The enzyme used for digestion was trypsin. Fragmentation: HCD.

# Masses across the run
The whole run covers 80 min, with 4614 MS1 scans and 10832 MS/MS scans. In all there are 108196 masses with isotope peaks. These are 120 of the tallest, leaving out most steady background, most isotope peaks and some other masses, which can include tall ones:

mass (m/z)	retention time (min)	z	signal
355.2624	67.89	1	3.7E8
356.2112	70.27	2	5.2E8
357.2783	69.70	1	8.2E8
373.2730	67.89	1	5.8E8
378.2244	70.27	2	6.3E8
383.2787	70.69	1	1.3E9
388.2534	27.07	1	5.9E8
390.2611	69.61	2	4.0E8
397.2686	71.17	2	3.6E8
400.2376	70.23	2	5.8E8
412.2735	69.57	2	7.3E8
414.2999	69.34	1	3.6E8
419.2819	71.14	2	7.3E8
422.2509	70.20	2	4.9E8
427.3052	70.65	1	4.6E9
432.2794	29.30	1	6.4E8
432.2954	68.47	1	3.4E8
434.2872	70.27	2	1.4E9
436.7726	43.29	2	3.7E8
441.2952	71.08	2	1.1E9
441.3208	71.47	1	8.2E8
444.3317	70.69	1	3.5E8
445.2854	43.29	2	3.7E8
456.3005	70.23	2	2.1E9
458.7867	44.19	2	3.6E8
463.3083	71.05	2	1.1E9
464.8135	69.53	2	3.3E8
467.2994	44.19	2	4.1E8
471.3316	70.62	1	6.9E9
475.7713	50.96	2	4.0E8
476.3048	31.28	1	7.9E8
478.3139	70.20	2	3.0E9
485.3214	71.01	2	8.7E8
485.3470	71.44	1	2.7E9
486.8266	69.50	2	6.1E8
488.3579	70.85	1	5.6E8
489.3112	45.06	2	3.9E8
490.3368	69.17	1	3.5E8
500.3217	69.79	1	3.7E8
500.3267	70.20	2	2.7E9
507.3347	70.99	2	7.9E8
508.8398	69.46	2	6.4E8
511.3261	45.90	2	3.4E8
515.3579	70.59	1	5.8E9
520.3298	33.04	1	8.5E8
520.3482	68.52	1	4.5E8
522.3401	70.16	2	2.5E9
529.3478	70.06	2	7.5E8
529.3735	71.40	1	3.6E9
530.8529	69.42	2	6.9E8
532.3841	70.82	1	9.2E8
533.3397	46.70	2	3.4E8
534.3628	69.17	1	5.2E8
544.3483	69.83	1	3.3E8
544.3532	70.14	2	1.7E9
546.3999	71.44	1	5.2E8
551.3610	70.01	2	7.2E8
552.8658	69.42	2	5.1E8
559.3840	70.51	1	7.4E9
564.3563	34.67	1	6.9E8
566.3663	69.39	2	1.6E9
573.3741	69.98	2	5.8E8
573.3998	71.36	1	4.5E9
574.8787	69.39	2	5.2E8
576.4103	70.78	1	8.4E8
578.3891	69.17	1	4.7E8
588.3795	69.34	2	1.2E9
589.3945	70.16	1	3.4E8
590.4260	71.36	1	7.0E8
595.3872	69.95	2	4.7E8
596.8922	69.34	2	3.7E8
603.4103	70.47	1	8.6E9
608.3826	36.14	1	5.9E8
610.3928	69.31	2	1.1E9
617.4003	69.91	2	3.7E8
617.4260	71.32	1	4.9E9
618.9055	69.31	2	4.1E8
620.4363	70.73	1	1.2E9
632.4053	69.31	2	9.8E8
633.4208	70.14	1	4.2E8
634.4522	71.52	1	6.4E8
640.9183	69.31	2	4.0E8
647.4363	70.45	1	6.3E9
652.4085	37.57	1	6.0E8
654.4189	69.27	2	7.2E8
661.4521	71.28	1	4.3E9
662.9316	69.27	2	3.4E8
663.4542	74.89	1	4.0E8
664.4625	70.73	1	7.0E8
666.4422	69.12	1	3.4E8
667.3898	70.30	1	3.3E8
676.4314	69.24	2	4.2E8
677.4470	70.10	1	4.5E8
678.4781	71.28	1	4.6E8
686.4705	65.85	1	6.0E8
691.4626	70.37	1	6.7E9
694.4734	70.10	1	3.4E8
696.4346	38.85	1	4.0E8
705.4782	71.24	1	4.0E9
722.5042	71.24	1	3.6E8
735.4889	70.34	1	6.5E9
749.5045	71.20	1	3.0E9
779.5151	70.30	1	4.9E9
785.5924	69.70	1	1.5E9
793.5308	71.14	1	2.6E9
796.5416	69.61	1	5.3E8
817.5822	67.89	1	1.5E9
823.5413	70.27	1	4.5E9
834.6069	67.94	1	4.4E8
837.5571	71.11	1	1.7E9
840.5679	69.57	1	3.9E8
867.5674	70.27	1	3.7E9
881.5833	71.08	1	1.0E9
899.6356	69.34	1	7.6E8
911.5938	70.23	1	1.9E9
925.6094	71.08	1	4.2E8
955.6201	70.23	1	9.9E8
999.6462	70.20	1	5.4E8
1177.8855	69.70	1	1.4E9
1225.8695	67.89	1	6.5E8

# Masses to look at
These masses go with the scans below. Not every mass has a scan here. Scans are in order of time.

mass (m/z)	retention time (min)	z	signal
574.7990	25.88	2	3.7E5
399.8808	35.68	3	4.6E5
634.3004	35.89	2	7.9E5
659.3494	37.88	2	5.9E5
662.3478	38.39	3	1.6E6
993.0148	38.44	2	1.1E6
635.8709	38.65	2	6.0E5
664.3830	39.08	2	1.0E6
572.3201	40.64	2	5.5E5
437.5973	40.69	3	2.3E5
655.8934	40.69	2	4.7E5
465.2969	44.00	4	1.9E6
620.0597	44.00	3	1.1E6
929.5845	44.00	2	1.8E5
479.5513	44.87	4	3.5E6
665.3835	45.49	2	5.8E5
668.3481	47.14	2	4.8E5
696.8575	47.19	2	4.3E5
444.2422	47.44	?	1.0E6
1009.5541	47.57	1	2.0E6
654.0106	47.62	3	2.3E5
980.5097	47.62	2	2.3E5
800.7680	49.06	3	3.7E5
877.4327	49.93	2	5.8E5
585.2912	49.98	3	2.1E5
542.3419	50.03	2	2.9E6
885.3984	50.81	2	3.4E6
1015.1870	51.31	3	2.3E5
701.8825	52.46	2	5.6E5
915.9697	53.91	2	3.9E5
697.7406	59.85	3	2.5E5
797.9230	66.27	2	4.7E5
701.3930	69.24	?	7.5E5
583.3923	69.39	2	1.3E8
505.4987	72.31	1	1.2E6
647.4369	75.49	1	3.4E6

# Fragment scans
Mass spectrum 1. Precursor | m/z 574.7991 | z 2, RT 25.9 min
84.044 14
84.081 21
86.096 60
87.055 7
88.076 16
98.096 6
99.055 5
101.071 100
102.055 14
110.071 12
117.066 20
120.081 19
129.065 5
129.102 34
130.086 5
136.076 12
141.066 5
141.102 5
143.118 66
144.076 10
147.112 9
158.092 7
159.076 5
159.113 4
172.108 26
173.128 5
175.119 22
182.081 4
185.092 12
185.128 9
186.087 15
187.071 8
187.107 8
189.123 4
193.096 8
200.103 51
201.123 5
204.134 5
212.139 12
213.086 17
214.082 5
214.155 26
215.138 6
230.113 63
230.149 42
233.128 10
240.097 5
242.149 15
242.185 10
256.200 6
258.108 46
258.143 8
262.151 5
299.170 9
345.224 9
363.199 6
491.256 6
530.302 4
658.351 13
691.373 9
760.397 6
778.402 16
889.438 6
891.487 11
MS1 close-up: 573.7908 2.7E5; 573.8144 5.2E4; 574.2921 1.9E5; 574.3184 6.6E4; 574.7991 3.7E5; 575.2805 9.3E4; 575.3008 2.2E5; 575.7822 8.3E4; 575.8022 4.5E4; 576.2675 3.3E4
Leading candidate: (cam)-AELSSLQTSR, 0.80; else AE(cam)LSSLQTSR, 0.05; else another sequence or form, 0.15
Identified fragments, taking the likeliest candidate:
mz,ion
175.12,y1
262.15,y2
363.20,y3
491.26,y4
691.37,y6
778.40,y7
891.49,y8
129.07,b1
258.11,b2
158.09,y1-NH3
760.40,y7-H2O
240.10,b2-H2O
101.07,a1
230.11,a2
84.04,immonium E-H2O
86.10,immonium L/I
102.06,immonium E

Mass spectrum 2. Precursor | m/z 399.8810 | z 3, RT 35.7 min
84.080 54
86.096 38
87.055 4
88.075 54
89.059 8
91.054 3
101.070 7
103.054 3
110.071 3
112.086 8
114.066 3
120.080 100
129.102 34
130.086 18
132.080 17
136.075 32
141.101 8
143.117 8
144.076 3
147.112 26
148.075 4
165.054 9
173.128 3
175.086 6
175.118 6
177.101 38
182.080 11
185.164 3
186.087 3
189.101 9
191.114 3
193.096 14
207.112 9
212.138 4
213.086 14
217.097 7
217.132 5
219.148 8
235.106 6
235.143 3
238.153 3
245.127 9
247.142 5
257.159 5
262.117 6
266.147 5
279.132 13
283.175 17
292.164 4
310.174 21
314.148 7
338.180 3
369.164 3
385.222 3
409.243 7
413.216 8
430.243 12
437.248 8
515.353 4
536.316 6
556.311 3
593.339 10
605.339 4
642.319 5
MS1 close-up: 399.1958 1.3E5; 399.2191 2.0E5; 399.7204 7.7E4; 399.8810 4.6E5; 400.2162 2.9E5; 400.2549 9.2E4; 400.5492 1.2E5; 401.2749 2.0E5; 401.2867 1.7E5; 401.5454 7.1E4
Leading candidate: (cam)-KPFPDFVYK, 0.35; else another sequence or form, 0.65
Identified fragments:
mz,ion
147.11,y1
310.17,y2
409.24,y3
556.31,y4
283.18,b2
430.24,b3
642.32,b5
129.10,y1-H2O
130.09,y1-NH3
292.16,y2-H2O
266.15,b2-NH3
413.22,b3-NH3
207.11,b3-NH3^2+
84.08,immonium K-NH3
120.08,immonium F
136.08,immonium Y

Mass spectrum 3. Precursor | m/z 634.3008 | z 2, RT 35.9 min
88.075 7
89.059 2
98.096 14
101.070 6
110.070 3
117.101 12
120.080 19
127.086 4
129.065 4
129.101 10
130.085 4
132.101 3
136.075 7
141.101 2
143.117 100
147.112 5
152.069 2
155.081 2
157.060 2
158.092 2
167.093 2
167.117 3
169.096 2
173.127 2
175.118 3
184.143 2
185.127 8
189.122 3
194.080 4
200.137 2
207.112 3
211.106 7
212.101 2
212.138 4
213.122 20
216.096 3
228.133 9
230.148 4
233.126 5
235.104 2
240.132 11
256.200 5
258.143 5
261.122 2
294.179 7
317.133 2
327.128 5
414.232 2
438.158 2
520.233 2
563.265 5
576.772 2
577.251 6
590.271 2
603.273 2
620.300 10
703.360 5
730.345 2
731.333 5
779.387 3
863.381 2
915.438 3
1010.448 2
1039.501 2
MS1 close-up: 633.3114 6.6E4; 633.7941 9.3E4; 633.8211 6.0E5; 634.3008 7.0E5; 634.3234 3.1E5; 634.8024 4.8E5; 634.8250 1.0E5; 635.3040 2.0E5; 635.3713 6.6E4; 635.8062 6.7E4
Leading candidate: (cam)-LSFDQPNDFK, 0.75; else another sequence or form, 0.25
Identified fragments:
mz,ion
147.11,y1
294.18,y2
620.30,y5
863.38,y7
1010.45,y8
258.14,b2
520.23,b4
129.10,y1-H2O
130.09,y1-NH3
603.27,y5-NH3
730.35,y6-H2O
731.33,y6-NH3
240.13,b2-H2O
143.12,a1
230.15,a2
207.11,int(SF-CO)
212.10,int(PN)
235.10,int(SF)
327.13,int(PND)
101.07,immonium Q
120.08,immonium F

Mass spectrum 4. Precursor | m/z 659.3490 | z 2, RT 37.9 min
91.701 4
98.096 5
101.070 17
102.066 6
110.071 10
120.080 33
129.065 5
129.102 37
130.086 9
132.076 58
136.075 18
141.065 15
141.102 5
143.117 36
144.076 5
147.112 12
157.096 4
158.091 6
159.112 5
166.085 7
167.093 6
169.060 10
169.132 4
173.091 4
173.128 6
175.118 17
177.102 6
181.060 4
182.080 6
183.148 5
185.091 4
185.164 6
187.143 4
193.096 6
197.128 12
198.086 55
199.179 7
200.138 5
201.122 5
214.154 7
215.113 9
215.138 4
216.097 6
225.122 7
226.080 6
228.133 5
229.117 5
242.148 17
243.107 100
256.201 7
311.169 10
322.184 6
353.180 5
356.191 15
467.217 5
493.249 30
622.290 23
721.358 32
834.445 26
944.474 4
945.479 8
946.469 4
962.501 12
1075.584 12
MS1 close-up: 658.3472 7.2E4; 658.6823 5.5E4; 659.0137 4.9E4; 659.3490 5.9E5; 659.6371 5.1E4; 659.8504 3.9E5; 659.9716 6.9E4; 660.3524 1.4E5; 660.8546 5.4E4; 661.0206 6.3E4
Leading candidate: (cam)-GQLQLVEGNFR, 0.65; else another sequence or form, 0.35
Identified fragments:
mz,ion
175.12,y1
322.18,y2
493.25,y4
622.29,y5
721.36,y6
834.45,y7
962.50,y8
1075.58,y9
243.11,b2
356.19,b3
158.09,y1-NH3
945.48,y8-NH3
226.08,b2-NH3
467.22,b4-NH3
215.11,a2
201.12,int(VE-CO)
214.15,int(QL-CO)
229.12,int(VE)
242.15,int(QL)
101.07,immonium Q
120.08,immonium F

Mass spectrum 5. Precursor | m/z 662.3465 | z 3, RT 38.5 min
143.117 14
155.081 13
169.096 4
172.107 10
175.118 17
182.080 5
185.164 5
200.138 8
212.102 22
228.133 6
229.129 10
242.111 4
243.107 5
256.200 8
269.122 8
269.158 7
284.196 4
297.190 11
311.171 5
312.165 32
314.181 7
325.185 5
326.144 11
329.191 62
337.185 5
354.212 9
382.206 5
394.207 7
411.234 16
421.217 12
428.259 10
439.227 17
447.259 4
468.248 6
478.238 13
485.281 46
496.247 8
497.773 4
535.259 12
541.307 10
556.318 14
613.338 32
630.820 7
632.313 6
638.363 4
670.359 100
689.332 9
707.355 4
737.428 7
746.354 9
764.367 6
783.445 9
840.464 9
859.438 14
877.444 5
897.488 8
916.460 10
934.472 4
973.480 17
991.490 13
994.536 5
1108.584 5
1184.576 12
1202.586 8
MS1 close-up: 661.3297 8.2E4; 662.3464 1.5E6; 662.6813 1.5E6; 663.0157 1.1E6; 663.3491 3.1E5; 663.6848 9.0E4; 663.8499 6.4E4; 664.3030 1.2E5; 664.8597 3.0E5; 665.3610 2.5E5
Leading candidate: GGPGGLGGPGGLGGPGGLGGAGVPGR, 0.99
Identified fragments:
mz,ion
175.12,y1
329.19,y3
428.26,y4
485.28,y5
556.32,y6
613.34,y7
670.36,y8
783.45,y9
840.46,y10
897.49,y11
994.54,y12
497.77,y12^2+
1108.58,y14
212.10,b3
269.12,b4
326.14,b5
439.23,b6
496.25,b7
764.37,b11
877.44,b12
934.47,b13
991.49,b14
1202.59,b17
312.17,y3-NH3
411.23,y4-NH3
468.25,y5-NH3
421.22,b6-H2O
478.24,b7-H2O
535.26,b8-H2O
632.31,b9-H2O
689.33,b10-H2O
746.35,b11-H2O
859.44,b12-H2O
916.46,b13-H2O
973.48,b14-H2O
1184.58,b17-H2O
155.08,int(GP)
228.13,int(GGL)
243.11,int(GGAG)
311.17,int(GVPG)
325.19,int(PGGL)
382.21,int(PGGLG)

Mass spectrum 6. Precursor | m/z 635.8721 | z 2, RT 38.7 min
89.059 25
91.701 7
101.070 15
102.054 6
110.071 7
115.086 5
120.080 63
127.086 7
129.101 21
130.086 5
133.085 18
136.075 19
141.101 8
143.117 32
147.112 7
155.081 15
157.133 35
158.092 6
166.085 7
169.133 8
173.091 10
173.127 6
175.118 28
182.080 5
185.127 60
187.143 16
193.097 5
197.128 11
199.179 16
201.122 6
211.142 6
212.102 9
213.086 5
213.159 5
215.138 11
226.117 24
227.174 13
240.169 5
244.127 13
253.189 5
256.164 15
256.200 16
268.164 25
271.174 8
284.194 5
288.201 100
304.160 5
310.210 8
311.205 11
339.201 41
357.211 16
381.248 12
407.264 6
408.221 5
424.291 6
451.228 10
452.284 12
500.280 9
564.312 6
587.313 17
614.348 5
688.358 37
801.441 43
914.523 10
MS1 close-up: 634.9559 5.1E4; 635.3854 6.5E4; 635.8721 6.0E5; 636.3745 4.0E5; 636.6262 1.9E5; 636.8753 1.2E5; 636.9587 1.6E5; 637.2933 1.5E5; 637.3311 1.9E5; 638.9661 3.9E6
Leading candidate: IAATILTSPDLR, 0.99
Identified fragments:
mz,ion
175.12,y1
288.20,y2
500.28,y4
587.31,y5
688.36,y6
801.44,y7
914.52,y8
185.13,b2
256.16,b3
357.21,b4
158.09,y1-NH3
271.17,y2-NH3
339.20,b4-H2O
452.28,b5-H2O
157.13,a2
155.08,int(AT-H2O)
173.09,int(AT)
187.14,int(TI-CO)
197.13,int(TI-H2O)
199.18,int(IL-CO)
213.09,int(PD)
215.14,int(TI)
226.12,int(AAT-H2O)
227.17,int(IL)
244.13,int(AAT)

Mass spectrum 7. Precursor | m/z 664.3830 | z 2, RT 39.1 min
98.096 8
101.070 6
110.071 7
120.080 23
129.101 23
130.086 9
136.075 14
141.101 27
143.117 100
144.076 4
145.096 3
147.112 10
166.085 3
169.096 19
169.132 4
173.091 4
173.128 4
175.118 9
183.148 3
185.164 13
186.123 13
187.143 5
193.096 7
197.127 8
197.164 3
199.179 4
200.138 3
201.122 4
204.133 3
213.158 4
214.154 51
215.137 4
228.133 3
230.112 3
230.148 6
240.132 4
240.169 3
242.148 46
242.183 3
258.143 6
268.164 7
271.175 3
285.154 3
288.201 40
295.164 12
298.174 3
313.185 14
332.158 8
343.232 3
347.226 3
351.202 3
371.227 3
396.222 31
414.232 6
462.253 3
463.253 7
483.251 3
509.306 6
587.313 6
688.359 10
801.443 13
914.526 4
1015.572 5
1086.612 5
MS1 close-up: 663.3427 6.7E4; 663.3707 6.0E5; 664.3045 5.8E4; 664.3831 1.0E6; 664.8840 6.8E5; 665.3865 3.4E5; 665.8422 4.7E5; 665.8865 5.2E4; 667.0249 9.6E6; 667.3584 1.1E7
Against scan 6, this peptide measures about 57.02 Da heavier. Shared peaks include that scan's y1, y2, y5, y6, y7 and y8. Moved by the same mass: scan 6's b2 to 242.15, b3 to 313.19, b4 to 414.23.
Leading candidate: (cam)-IAATILTSPDLR, 0.70; else another sequence or form, 0.30
Identified fragments:
mz,ion
175.12,y1
288.20,y2
587.31,y5
688.36,y6
801.44,y7
914.53,y8
1015.57,y9
1086.61,y10
242.15,b2
313.19,b3
414.23,b4
271.18,y2-NH3
483.25,y4-NH3
396.22,b4-H2O
509.31,b5-H2O
143.12,a1
214.15,a2
145.10,int(AT-CO)
173.09,int(AT)
187.14,int(TI-CO)
197.13,int(TI-H2O)
215.14,int(TI)

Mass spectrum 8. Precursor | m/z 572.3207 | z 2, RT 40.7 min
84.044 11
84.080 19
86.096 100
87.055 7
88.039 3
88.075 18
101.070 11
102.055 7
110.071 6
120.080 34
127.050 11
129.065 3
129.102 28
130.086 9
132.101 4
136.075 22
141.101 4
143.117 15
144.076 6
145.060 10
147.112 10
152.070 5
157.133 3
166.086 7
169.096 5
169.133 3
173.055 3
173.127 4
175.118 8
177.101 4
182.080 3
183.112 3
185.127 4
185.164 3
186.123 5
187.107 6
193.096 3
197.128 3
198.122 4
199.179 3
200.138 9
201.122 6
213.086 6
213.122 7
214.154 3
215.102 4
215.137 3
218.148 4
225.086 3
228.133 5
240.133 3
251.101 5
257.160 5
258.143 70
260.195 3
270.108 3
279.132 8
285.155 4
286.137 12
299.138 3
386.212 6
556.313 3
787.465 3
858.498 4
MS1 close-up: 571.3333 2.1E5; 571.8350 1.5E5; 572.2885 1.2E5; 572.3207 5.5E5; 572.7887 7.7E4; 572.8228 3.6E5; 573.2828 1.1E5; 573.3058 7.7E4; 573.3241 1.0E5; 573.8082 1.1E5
Leading candidate: (cam)-DLASVNNLLK, 0.45; else another sequence or form, 0.55
Identified fragments:
mz,ion
147.11,y1
260.20,y2
787.47,y7
858.50,y8
173.06,b1
286.14,b2
129.10,y1-H2O
130.09,y1-NH3
145.06,a1
258.14,a2
84.08,immonium K-NH3
86.10,immonium L/I
87.06,immonium N
88.04,immonium D

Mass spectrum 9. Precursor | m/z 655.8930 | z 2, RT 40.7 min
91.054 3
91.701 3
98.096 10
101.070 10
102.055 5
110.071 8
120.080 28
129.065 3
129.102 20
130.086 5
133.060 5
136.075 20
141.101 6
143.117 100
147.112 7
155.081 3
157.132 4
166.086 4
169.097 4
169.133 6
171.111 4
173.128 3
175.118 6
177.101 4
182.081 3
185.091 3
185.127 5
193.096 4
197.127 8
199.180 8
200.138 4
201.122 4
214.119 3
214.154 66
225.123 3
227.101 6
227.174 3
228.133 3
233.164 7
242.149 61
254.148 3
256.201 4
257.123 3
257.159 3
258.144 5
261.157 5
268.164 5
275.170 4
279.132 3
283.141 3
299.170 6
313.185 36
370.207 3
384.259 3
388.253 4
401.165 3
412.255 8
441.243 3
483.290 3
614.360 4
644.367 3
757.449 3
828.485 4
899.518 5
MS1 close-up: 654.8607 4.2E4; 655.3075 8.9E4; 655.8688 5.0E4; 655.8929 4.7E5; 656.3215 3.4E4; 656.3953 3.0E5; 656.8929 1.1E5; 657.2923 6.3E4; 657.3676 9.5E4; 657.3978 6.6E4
Leading candidate: (cam)-LAAVAAINAAIQK, 0.90
Identified fragments:
mz,ion
147.11,y1
275.17,y2
388.25,y3
644.37,y6
757.45,y7
828.49,y8
899.52,y9
171.11,b1
242.15,b2
313.19,b3
412.26,b4
483.29,b5
129.10,y1-H2O
130.09,y1-NH3
257.16,y2-H2O
258.14,y2-NH3
143.12,a1
214.15,a2
384.26,a4
157.13,int(AI-CO)
185.13,int(AI)
200.14,int(IN-CO)
228.13,int(IN)
257.12,int(NAA)
299.17,int(AIN)
370.21,int(AAIN)
101.07,immonium Q

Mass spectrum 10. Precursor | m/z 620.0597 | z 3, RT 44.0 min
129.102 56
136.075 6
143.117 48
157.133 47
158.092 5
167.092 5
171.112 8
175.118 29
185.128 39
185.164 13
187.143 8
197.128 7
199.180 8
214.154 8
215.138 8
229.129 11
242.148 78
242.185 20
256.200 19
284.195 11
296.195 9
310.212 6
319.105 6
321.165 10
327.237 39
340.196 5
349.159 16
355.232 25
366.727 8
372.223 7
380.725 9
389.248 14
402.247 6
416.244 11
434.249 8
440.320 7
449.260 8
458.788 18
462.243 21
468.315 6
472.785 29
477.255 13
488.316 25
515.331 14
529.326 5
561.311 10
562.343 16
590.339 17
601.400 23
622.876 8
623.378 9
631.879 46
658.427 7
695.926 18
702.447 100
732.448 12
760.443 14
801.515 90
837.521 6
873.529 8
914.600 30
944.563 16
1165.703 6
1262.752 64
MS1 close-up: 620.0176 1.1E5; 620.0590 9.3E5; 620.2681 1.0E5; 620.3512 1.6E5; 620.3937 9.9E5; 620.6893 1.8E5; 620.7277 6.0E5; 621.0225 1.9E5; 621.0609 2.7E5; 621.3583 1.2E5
Leading candidate: LAGLLKPGGHLVTLVTLR, 0.99
Identified fragments:
mz,ion
175.12,y1
389.25,y3
488.32,y4
601.40,y5
702.45,y6
801.52,y7
914.60,y8
1165.70,y11
1262.75,y12
631.88,y12^2+
695.93,y13^2+
837.52,y16^2+
185.13,b2
242.15,b3
355.23,b4
468.32,b5
944.56,b10
472.79,b10^2+
529.33,b11^2+
158.09,y1-NH3
372.22,y3-NH3
622.88,y12-H2O^2+
157.13,a2
214.15,a3
327.24,a4
440.32,a5
143.12,int(GL-CO)
171.11,int(GL)
187.14,int(TL-CO)
197.13,int(TL-H2O)
215.14,int(TL)
242.19,int(LK)
284.20,int(GLL)
340.20,int(KPGG)
349.16,int(PGGH)
462.24,int(PGGHL)
561.31,int(PGGHLV)
623.38,y12-H2O^2+ isotope

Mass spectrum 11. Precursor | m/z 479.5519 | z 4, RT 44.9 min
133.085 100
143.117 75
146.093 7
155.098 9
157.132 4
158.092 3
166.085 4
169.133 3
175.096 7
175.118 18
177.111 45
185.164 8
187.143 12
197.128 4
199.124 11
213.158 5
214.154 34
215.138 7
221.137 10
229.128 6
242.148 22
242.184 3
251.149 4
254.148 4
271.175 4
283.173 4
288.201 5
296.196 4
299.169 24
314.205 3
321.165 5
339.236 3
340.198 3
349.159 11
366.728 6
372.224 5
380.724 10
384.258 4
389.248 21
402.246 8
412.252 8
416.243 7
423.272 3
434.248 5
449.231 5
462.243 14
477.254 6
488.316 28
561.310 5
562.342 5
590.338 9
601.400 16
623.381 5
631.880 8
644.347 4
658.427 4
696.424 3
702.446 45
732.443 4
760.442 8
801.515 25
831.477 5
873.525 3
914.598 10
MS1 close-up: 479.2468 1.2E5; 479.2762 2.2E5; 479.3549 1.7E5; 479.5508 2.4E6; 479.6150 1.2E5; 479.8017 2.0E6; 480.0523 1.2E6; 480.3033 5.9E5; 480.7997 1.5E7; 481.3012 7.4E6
Relative to scan 10, the neutral mass is about 57.02 Da heavier. Shared peaks include that scan's y1, y3, y4, y5, y6, y7, y8 and y12^2+. Shifted by that mass: that scan's b2 to 242.15, b3 to 299.17, b4 to 412.25.
Leading candidate: (cam)-LAGLLKPGGHLVTLVTLR, 0.70; else another sequence or form, 0.30
Identified fragments:
mz,ion
175.12,y1
288.20,y2
389.25,y3
488.32,y4
601.40,y5
702.45,y6
801.52,y7
914.60,y8
631.88,y12^2+
242.15,b2
299.17,b3
412.25,b4
372.22,b11^3+
158.09,y1-NH3
143.12,a1
214.15,a2
271.18,a3
384.26,a4
185.16,int(LV-CO)
187.14,int(TL-CO)
197.13,int(TL-H2O)
213.16,int(LV)
215.14,int(TL)
242.18,int(LK)
251.15,int(HL)
283.17,int(KPG)
296.20,int(LVT-H2O)
314.21,int(LVT)
339.24,int(LKP)
340.20,int(KPGG)
349.16,int(PGGH)
462.24,int(PGGHL)
561.31,int(PGGHLV)

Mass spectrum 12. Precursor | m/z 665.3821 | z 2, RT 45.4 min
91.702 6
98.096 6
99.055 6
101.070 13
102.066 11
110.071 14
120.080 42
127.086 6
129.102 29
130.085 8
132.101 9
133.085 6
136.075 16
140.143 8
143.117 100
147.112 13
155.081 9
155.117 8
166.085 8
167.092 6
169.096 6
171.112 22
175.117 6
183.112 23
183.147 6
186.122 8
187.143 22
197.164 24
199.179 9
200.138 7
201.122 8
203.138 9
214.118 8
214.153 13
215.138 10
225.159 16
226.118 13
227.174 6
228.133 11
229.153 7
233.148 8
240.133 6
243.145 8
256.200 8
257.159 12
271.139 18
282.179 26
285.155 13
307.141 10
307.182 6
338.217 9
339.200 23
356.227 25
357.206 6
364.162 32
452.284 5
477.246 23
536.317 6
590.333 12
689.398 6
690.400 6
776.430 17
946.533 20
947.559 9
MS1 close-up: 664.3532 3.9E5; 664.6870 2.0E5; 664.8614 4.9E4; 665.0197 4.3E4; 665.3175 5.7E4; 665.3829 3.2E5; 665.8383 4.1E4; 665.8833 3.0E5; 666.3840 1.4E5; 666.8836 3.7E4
Leading candidate: GLGGVGLSVIIGC(cam)K, 0.99
Identified fragments:
mz,ion
147.11,y1
307.14,y2
364.16,y3
477.25,y4
590.33,y5
689.40,y6
776.43,y7
946.53,y9
171.11,b2
228.13,b3
285.16,b4
129.10,y1-H2O
130.09,y1-NH3
536.32,b7-H2O
143.12,a2
200.14,a3
257.16,a4
214.12,int(GGV)
271.14,int(GGVG)

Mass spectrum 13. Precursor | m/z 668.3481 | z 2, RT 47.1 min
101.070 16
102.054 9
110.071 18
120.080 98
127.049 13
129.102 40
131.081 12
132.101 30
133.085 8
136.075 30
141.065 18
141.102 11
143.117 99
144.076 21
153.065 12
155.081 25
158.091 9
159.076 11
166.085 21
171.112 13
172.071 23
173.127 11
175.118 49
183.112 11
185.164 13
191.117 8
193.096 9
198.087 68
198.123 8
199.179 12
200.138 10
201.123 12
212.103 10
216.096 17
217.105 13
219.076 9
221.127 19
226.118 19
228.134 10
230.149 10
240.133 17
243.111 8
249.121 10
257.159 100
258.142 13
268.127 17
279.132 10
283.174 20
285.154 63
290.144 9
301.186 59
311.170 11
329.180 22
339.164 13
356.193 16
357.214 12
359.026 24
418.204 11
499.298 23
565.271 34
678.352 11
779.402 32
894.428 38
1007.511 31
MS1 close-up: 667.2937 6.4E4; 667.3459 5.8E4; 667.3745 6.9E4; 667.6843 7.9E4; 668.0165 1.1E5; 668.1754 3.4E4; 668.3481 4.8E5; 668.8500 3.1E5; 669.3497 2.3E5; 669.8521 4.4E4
Leading candidate: ASGIIDTLFQDR, 0.99
Identified fragments:
mz,ion
175.12,y1
290.14,y2
418.20,y3
565.27,y4
678.35,y5
779.40,y6
894.43,y7
1007.51,y8
159.08,b2
216.10,b3
329.18,b4
158.09,y1-NH3
141.07,b2-H2O
198.09,b3-H2O
311.17,b4-H2O
131.08,a2
301.19,a4
240.13,int(SGI-H2O)
258.14,int(SGI)
101.07,immonium Q
120.08,immonium F

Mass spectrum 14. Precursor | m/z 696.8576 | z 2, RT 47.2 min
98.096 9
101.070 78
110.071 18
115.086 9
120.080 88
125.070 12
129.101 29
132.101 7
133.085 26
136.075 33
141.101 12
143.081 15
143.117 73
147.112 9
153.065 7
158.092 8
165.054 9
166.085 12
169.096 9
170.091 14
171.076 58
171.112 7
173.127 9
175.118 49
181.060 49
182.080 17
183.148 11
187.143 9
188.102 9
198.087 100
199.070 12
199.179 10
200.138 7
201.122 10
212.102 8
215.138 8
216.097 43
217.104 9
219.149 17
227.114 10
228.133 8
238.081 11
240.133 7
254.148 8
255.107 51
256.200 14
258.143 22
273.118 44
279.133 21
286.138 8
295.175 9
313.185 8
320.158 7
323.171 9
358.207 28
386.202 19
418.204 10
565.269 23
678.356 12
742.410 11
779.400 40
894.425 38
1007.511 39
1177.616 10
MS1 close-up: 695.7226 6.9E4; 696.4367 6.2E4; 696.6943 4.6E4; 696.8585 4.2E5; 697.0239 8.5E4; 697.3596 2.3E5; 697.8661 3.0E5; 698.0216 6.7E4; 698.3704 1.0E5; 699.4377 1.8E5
Against scan 13, the neutral mass is about 57.02 Da heavier. The peaks in common include that scan's y1, y3, y4, y5, y6, y7 and y8. Moved by the same mass: that scan's b2 to 216.10, b3 to 273.12, b4 to 386.20.
Leading candidate: (cam)-ASGIIDTLFQDR, 0.70; else another sequence or form, 0.30
Identified fragments:
mz,ion
175.12,y1
418.20,y3
565.27,y4
678.36,y5
779.40,y6
894.43,y7
1007.51,y8
1177.62,y10
216.10,b2
273.12,b3
386.20,b4
158.09,y1-NH3
198.09,b2-H2O
255.11,b3-H2O
101.07,a1
188.10,a2
358.21,a4
143.12,int(GI-CO)
171.11,int(GI)
187.14,int(TL-CO)
215.14,int(TL)
240.13,int(SGI-H2O)
258.14,int(SGI)
120.08,immonium F

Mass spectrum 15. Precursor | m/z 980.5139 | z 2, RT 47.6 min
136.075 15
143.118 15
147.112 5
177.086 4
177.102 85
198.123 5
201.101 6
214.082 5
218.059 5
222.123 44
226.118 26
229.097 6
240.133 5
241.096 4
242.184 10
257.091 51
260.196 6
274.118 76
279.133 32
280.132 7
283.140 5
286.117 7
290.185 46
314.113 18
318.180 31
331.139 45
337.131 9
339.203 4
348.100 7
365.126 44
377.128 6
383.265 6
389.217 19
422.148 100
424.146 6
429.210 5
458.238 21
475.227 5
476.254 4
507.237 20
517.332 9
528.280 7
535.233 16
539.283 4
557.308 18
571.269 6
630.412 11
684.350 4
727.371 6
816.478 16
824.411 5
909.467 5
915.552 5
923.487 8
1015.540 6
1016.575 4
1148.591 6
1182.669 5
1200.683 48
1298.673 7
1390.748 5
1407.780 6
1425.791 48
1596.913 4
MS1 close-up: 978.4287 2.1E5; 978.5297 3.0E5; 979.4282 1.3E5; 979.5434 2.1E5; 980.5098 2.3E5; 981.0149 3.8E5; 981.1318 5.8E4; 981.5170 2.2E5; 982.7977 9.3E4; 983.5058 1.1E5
Leading candidate: (cam)-FC(cam)GLPQPSTVGELGTVLK, 0.90
Identified fragments:
mz,ion
147.11,y1
260.20,y2
517.33,y5
630.41,y6
816.48,y8
915.55,y9
1200.68,y12
1425.79,y14
365.13,b2
422.15,b3
535.23,b4
242.18,y2-H2O
1182.67,y12-H2O
1407.78,y14-H2O
177.10,a1
337.13,a2
507.24,a4
331.14,int(C(cam)GL)
339.20,int(LPQ)
571.27,int(PSTVGE)

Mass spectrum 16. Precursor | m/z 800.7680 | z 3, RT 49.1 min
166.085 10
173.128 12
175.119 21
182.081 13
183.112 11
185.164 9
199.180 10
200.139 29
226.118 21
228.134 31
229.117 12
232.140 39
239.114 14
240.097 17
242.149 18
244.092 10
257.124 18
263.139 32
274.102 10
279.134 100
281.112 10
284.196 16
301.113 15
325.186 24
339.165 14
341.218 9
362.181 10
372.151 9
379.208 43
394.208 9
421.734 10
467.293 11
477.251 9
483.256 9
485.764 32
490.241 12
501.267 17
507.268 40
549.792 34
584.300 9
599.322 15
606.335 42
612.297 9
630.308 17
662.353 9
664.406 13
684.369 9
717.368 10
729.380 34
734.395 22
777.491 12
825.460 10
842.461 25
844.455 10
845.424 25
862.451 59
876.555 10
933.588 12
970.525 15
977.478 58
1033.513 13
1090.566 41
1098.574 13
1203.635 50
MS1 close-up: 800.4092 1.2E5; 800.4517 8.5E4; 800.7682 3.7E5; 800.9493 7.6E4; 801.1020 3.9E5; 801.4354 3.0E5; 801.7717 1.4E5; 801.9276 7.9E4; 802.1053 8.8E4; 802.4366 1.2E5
Leading candidate: (cam)-TDKVEVLQQVLLDQQVQFGR, 0.65; else TD(cam)KVEVLQQVLLDQQVQFGR, 0.05; else another sequence or form, 0.30
Identified fragments, taking the likeliest candidate:
mz,ion
175.12,y1
232.14,y2
379.21,y3
507.27,y4
606.34,y5
734.40,y6
862.45,y7
977.48,y8
1090.57,y9
1203.64,y10
274.10,b2
501.27,b4
630.31,b5
729.38,b6
842.46,b7
421.73,b7^2+
970.53,b8
485.76,b8^2+
1098.57,b9
549.79,b9^2+
599.32,b10^2+
362.18,y3-NH3
490.24,y4-NH3
717.37,y6-NH3
845.42,y7-NH3
483.26,b4-H2O
612.30,b5-H2O
477.25,b8-NH3^2+
200.14,int(QV-CO)
228.13,int(QV)
229.12,int(VE)
242.15,int(LQ)
244.09,int(DQ)
257.12,int(QQ)
341.22,int(VLQ)
372.15,int(DQQ)

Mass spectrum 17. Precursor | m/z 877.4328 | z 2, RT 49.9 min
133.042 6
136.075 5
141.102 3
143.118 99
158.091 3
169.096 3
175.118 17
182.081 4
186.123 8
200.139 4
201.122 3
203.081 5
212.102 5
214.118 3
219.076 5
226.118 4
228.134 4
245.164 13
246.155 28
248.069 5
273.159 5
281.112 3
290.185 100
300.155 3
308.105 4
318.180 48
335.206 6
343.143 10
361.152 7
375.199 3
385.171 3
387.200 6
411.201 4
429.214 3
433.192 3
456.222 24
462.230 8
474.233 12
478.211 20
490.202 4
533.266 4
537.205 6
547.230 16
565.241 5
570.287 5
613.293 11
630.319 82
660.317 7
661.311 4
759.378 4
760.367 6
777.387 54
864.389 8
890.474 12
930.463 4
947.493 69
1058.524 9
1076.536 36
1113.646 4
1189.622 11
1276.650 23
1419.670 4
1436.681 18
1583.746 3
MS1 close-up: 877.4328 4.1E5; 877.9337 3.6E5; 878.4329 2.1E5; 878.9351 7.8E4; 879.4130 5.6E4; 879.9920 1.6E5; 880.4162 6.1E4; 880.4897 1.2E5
Leading candidate: (cam)-LFC(cam)SLEGLFPASEAR, 0.85; else another sequence or form, 0.15
Identified fragments:
mz,ion
175.12,y1
246.16,y2
375.20,y3
462.23,y4
533.27,y5
630.32,y6
777.39,y7
890.47,y8
947.49,y9
1076.54,y10
1189.62,y11
1276.65,y12
1436.68,y13
1583.75,y14
318.18,b2
478.21,b3
565.24,b4
864.39,b7
158.09,y1-NH3
613.29,y6-NH3
759.38,y7-H2O
760.37,y7-NH3
930.46,y9-NH3
1058.52,y10-H2O
547.23,b4-H2O
660.32,b5-H2O
143.12,a1
290.19,a2
141.10,int(PA-CO)
169.10,int(PA)
201.12,int(SL)
248.07,int(C(cam)S)
300.16,int(LEG)
308.11,int(FC(cam))
343.14,int(C(cam)SL-H2O)
361.15,int(C(cam)SL)
385.17,int(PASE)
133.04,immonium C(cam)

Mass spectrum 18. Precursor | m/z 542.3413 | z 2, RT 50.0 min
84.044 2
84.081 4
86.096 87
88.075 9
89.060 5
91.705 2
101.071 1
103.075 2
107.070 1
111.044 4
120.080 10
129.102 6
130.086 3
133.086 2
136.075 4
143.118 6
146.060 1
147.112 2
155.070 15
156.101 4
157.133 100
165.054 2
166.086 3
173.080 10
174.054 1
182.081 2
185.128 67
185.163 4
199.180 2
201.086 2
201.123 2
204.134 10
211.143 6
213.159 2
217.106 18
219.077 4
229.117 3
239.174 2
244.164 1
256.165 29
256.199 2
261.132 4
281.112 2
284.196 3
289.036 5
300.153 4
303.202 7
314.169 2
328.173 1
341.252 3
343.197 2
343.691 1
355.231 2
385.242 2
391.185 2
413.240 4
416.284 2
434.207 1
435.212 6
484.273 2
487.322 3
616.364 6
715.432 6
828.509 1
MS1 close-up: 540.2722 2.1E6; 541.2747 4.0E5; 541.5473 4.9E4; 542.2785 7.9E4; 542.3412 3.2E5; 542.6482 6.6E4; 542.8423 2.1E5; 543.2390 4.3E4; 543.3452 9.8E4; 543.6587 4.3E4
Leading candidate: ALAIVEALVGK, 0.99
Identified fragments:
mz,ion
147.11,y1
204.13,y2
303.20,y3
416.28,y4
487.32,y5
244.16,y5^2+
616.36,y6
715.43,y7
828.51,y8
185.13,b2
256.17,b3
129.10,y1-H2O
130.09,y1-NH3
157.13,a2
185.16,int(IV-CO)
201.09,int(EA)
201.12,int(VE-CO)
213.16,int(IV)
229.12,int(VE)
284.20,int(AIV)
300.15,int(VEA)
314.17,int(EAL)
413.24,int(AIVE)
84.04,immonium E-H2O
84.08,immonium K-NH3
86.10,immonium L/I

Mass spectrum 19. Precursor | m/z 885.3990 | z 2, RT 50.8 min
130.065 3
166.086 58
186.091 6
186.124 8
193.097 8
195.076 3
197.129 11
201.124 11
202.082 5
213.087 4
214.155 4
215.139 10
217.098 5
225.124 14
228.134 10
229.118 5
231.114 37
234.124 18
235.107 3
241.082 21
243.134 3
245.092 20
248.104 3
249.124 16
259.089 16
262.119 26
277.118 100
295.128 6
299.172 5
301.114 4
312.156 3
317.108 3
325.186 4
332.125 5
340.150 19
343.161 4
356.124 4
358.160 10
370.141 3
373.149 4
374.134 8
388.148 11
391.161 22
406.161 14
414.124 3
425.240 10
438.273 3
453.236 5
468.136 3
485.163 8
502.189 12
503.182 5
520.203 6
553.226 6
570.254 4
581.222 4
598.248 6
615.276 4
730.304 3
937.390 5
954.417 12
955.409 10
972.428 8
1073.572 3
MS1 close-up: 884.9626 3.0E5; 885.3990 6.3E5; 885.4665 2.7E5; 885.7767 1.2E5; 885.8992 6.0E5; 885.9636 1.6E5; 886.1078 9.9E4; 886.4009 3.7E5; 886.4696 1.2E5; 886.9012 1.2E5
Leading candidate: ELDINSDNAINFEEF, 0.85; else another sequence or form, 0.15
Identified fragments:
mz,ion
166.09,y1
295.13,y2
243.13,b2
358.16,b3
972.43,b9
277.12,y2-H2O
406.16,y3-H2O
553.23,y4-H2O
225.12,b2-H2O
340.15,b3-H2O
453.24,b4-H2O
954.42,b9-H2O
955.41,b9-NH3
215.14,a2
201.12,int(LD-CO)
202.08,int(NS)
228.13,int(IN)
229.12,int(LD)
234.12,int(NF-CO)
262.12,int(NF)
299.17,int(NAI)
301.11,int(DNA)
317.11,int(NSD)
343.16,int(DIN)
373.15,int(NFE-H2O)
388.15,int(SDNA)
391.16,int(NFE)
520.20,int(NFEE)

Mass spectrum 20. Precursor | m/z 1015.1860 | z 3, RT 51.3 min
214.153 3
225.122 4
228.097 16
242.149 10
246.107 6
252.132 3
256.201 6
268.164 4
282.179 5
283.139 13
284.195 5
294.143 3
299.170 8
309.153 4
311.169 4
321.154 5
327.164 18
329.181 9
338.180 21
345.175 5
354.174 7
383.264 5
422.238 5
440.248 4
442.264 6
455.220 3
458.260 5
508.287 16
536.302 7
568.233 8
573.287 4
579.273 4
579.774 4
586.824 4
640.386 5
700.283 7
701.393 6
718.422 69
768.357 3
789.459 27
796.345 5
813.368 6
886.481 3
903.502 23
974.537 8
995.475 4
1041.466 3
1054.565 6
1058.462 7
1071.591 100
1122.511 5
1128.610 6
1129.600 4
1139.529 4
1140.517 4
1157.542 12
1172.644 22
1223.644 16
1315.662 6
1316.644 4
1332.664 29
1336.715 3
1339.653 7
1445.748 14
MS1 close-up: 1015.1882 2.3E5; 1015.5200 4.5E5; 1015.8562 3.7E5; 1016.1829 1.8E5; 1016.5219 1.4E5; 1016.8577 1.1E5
Leading candidate: SASVLDQQDNVLSLQLC(cam)TPANAPIGLYR, 0.99
Identified fragments:
mz,ion
338.18,y2
508.29,y4
718.42,y6
789.46,y7
903.50,y8
974.54,y9
1071.59,y10
536.30,y10^2+
1172.64,y11
586.82,y11^2+
1332.66,y12
1445.75,y13
246.11,b3
345.18,b4
458.26,b5
573.29,b6
1058.46,b10
1157.54,b11
321.15,y2-NH3
701.39,y6-NH3
886.48,y8-NH3
1054.57,y10-NH3
228.10,b3-H2O
327.16,b4-H2O
440.25,b5-H2O
1139.53,b11-H2O
1140.52,b11-NH3
1339.65,b13-H2O
214.15,int(LQ-CO)
242.15,int(LQ)
268.16,int(PIG)
282.18,int(API)
283.14,int(PAN)
284.20,int(IGL)
311.17,int(SLQ-H2O)
329.18,int(SLQ)
354.17,int(PANA)
442.26,int(LSLQ)

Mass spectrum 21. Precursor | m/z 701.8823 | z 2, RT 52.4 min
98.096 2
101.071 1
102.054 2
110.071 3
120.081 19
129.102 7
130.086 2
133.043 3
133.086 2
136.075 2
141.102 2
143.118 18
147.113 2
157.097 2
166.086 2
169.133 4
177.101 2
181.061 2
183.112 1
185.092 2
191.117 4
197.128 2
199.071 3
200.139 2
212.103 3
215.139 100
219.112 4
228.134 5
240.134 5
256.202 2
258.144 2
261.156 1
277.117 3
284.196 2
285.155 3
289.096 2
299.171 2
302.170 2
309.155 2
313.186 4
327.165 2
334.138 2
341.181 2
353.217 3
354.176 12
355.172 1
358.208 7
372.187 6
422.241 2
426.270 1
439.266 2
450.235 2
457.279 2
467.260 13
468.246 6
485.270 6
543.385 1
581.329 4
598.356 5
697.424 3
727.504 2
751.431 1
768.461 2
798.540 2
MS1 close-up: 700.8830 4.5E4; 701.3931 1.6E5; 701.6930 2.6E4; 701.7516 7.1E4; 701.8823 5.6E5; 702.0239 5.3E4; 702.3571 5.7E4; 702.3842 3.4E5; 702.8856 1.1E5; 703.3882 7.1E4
Leading candidate: (cam)-LGGSLIVAFEGSPV, 0.70; else another sequence or form, 0.30
Identified fragments:
mz,ion
215.14,y2
302.17,y3
228.13,b2
285.16,b3
372.19,b4
485.27,b5
598.36,b6
697.42,b7
768.46,b8
197.13,y2-H2O
341.18,y4-H2O
354.18,b4-H2O
467.26,b5-H2O
143.12,a1
200.14,a2
457.28,a5
157.10,int(SP-CO)
185.09,int(SP)
191.12,int(AF-CO)
219.11,int(AF)
240.13,int(GSL-H2O)
258.14,int(GSL)
277.12,int(FE)
284.20,int(IVA)
334.14,int(FEG)
102.05,immonium E
120.08,immonium F

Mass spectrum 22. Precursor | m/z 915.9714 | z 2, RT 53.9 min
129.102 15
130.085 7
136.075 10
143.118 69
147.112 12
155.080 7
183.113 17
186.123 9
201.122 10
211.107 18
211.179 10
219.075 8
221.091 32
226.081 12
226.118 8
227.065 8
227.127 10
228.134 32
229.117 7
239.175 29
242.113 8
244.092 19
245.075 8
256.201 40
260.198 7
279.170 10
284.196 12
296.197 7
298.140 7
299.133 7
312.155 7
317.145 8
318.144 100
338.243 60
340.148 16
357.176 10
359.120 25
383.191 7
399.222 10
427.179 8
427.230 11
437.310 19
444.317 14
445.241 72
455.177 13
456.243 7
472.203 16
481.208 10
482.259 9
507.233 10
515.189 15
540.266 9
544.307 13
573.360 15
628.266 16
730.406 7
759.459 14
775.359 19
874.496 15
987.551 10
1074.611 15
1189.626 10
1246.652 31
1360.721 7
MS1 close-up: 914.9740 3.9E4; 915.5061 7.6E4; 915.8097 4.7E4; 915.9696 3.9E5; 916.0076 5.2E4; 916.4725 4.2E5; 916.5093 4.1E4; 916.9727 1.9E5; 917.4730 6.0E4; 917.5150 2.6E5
Leading candidate: LNEDLGDSLDSVEALLK, 0.99
Identified fragments:
mz,ion
147.11,y1
260.20,y2
444.32,y4
573.36,y5
759.46,y7
874.50,y8
1074.61,y10
1189.63,y11
1246.65,y12
228.13,b2
357.18,b3
472.20,b4
129.10,y1-H2O
130.09,y1-NH3
211.11,b2-NH3
340.15,b3-NH3
455.18,b4-NH3
359.12,int(NED)

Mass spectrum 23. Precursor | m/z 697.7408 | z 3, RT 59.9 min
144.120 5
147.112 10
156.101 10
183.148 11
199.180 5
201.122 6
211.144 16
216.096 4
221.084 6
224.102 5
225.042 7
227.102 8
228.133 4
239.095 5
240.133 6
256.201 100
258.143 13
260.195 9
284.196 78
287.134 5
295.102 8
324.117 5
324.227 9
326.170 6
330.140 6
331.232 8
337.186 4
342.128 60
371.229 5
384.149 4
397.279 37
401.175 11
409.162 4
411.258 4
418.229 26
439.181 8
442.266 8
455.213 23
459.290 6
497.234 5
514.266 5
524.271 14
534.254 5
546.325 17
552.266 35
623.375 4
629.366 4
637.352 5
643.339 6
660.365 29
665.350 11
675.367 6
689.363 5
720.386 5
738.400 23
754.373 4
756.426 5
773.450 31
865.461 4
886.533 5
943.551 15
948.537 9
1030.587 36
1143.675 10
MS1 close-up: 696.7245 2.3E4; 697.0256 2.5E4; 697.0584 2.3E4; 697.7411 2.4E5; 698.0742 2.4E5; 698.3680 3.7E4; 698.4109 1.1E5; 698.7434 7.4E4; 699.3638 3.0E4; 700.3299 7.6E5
Leading candidate: (cam)-LLLPEDPLISGLLNSQALK, 0.75; else another sequence or form, 0.25
Identified fragments:
mz,ion
147.11,y1
260.20,y2
331.23,y3
459.29,y4
546.33,y5
660.37,y6
773.45,y7
886.53,y8
943.55,y9
1030.59,y10
1143.68,y11
284.20,b2
397.28,b3
623.38,b5
738.40,b6
948.54,b8
442.27,y4-NH3
643.34,y6-NH3
756.43,y7-NH3
720.39,b6-H2O
256.20,a2
183.15,int(LP-CO)
201.12,int(IS)
211.14,int(LP)
216.10,int(SQ)
227.10,int(PE)
228.13,int(LN)
240.13,int(ISG-H2O)
258.14,int(ISG)
287.13,int(SQA)
324.12,int(PED-H2O)
324.23,int(LLP)
326.17,int(DPL)
330.14,int(NSQ)
342.13,int(PED)
371.23,int(LISG)
401.18,int(NSQA)
411.26,int(PLIS)
439.18,int(PEDP)
455.21,int(LPED)
552.27,int(PEDPL)
665.35,int(PEDPLI)

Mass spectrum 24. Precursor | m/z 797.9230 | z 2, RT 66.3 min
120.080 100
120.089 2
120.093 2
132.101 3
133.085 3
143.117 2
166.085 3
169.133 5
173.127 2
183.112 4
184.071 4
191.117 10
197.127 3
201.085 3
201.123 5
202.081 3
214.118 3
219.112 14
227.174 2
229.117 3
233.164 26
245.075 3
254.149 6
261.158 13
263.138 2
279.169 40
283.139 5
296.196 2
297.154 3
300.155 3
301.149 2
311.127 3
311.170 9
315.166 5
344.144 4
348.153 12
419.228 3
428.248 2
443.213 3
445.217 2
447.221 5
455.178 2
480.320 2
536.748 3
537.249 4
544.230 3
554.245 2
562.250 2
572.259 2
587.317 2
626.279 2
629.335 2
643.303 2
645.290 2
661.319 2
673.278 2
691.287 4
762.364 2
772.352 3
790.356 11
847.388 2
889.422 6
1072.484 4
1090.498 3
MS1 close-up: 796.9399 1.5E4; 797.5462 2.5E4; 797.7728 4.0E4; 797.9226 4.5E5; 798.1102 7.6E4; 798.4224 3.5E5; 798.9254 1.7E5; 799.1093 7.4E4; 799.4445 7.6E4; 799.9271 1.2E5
Leading candidate: FAEVEDVVNSILFL, 0.99
Identified fragments:
mz,ion
132.10,y1
279.17,y2
219.11,b2
348.15,b3
447.22,b4
691.29,b6
790.36,b7
889.42,b8
1090.50,b10
261.16,y2-H2O
673.28,b6-H2O
772.35,b7-H2O
1072.48,b10-H2O
191.12,a2
419.23,a4
762.36,a7
173.13,int(SI-CO)
183.11,int(SI-H2O)
184.07,int(NS-H2O)
201.09,int(AE)
201.12,int(SI)
202.08,int(NS)
214.12,int(VN)
227.17,int(IL)
229.12,int(EV)
245.08,int(ED)
283.14,int(VNS-H2O)
297.15,int(NSI-H2O)
300.16,int(AEV)
301.15,int(VNS)
315.17,int(NSI)
344.14,int(VED)
428.25,int(NSIL)
443.21,int(VEDV)
120.08,immonium F

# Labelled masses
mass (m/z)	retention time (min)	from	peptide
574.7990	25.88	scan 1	(cam)-AELSSLQTSR (site uncertain)
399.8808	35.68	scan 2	(cam)-KPFPDFVYK (only a guess)
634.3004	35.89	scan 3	(cam)-LSFDQPNDFK (uncertain)
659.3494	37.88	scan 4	(cam)-GQLQLVEGNFR (uncertain)
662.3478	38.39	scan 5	GGPGGLGGPGGLGGPGGLGGAGVPGR
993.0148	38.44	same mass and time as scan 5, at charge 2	GGPGGLGGPGGLGGPGGLGGAGVPGR
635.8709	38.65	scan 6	IAATILTSPDLR
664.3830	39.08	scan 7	(cam)-IAATILTSPDLR (uncertain)
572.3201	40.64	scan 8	(cam)-DLASVNNLLK (only a guess)
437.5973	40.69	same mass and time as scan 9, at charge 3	(cam)-LAAVAAINAAIQK
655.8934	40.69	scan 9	(cam)-LAAVAAINAAIQK
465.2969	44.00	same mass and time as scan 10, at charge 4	LAGLLKPGGHLVTLVTLR
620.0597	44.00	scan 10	LAGLLKPGGHLVTLVTLR
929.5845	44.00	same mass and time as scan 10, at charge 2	LAGLLKPGGHLVTLVTLR
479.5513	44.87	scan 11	(cam)-LAGLLKPGGHLVTLVTLR (uncertain)
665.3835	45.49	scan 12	GLGGVGLSVIIGC(cam)K
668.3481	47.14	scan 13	ASGIIDTLFQDR
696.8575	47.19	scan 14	(cam)-ASGIIDTLFQDR (uncertain)
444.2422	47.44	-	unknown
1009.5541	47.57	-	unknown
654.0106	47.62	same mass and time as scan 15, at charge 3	(cam)-FC(cam)GLPQPSTVGELGTVLK
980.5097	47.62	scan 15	(cam)-FC(cam)GLPQPSTVGELGTVLK
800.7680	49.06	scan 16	(cam)-TDKVEVLQQVLLDQQVQFGR (uncertain)
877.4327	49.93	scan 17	(cam)-LFC(cam)SLEGLFPASEAR
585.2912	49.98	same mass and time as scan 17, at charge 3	(cam)-LFC(cam)SLEGLFPASEAR
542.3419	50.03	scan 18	ALAIVEALVGK
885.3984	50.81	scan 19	ELDINSDNAINFEEF
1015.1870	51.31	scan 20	SASVLDQQDNVLSLQLC(cam)TPANAPIGLYR
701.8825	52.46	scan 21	(cam)-LGGSLIVAFEGSPV (uncertain)
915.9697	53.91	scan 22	LNEDLGDSLDSVEALLK
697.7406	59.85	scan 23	(cam)-LLLPEDPLISGLLNSQALK (uncertain)
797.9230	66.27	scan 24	FAEVEDVVNSILFL
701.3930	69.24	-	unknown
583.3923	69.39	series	likely a PEG-type polymer or detergent, one of a series with steps of C2H4O
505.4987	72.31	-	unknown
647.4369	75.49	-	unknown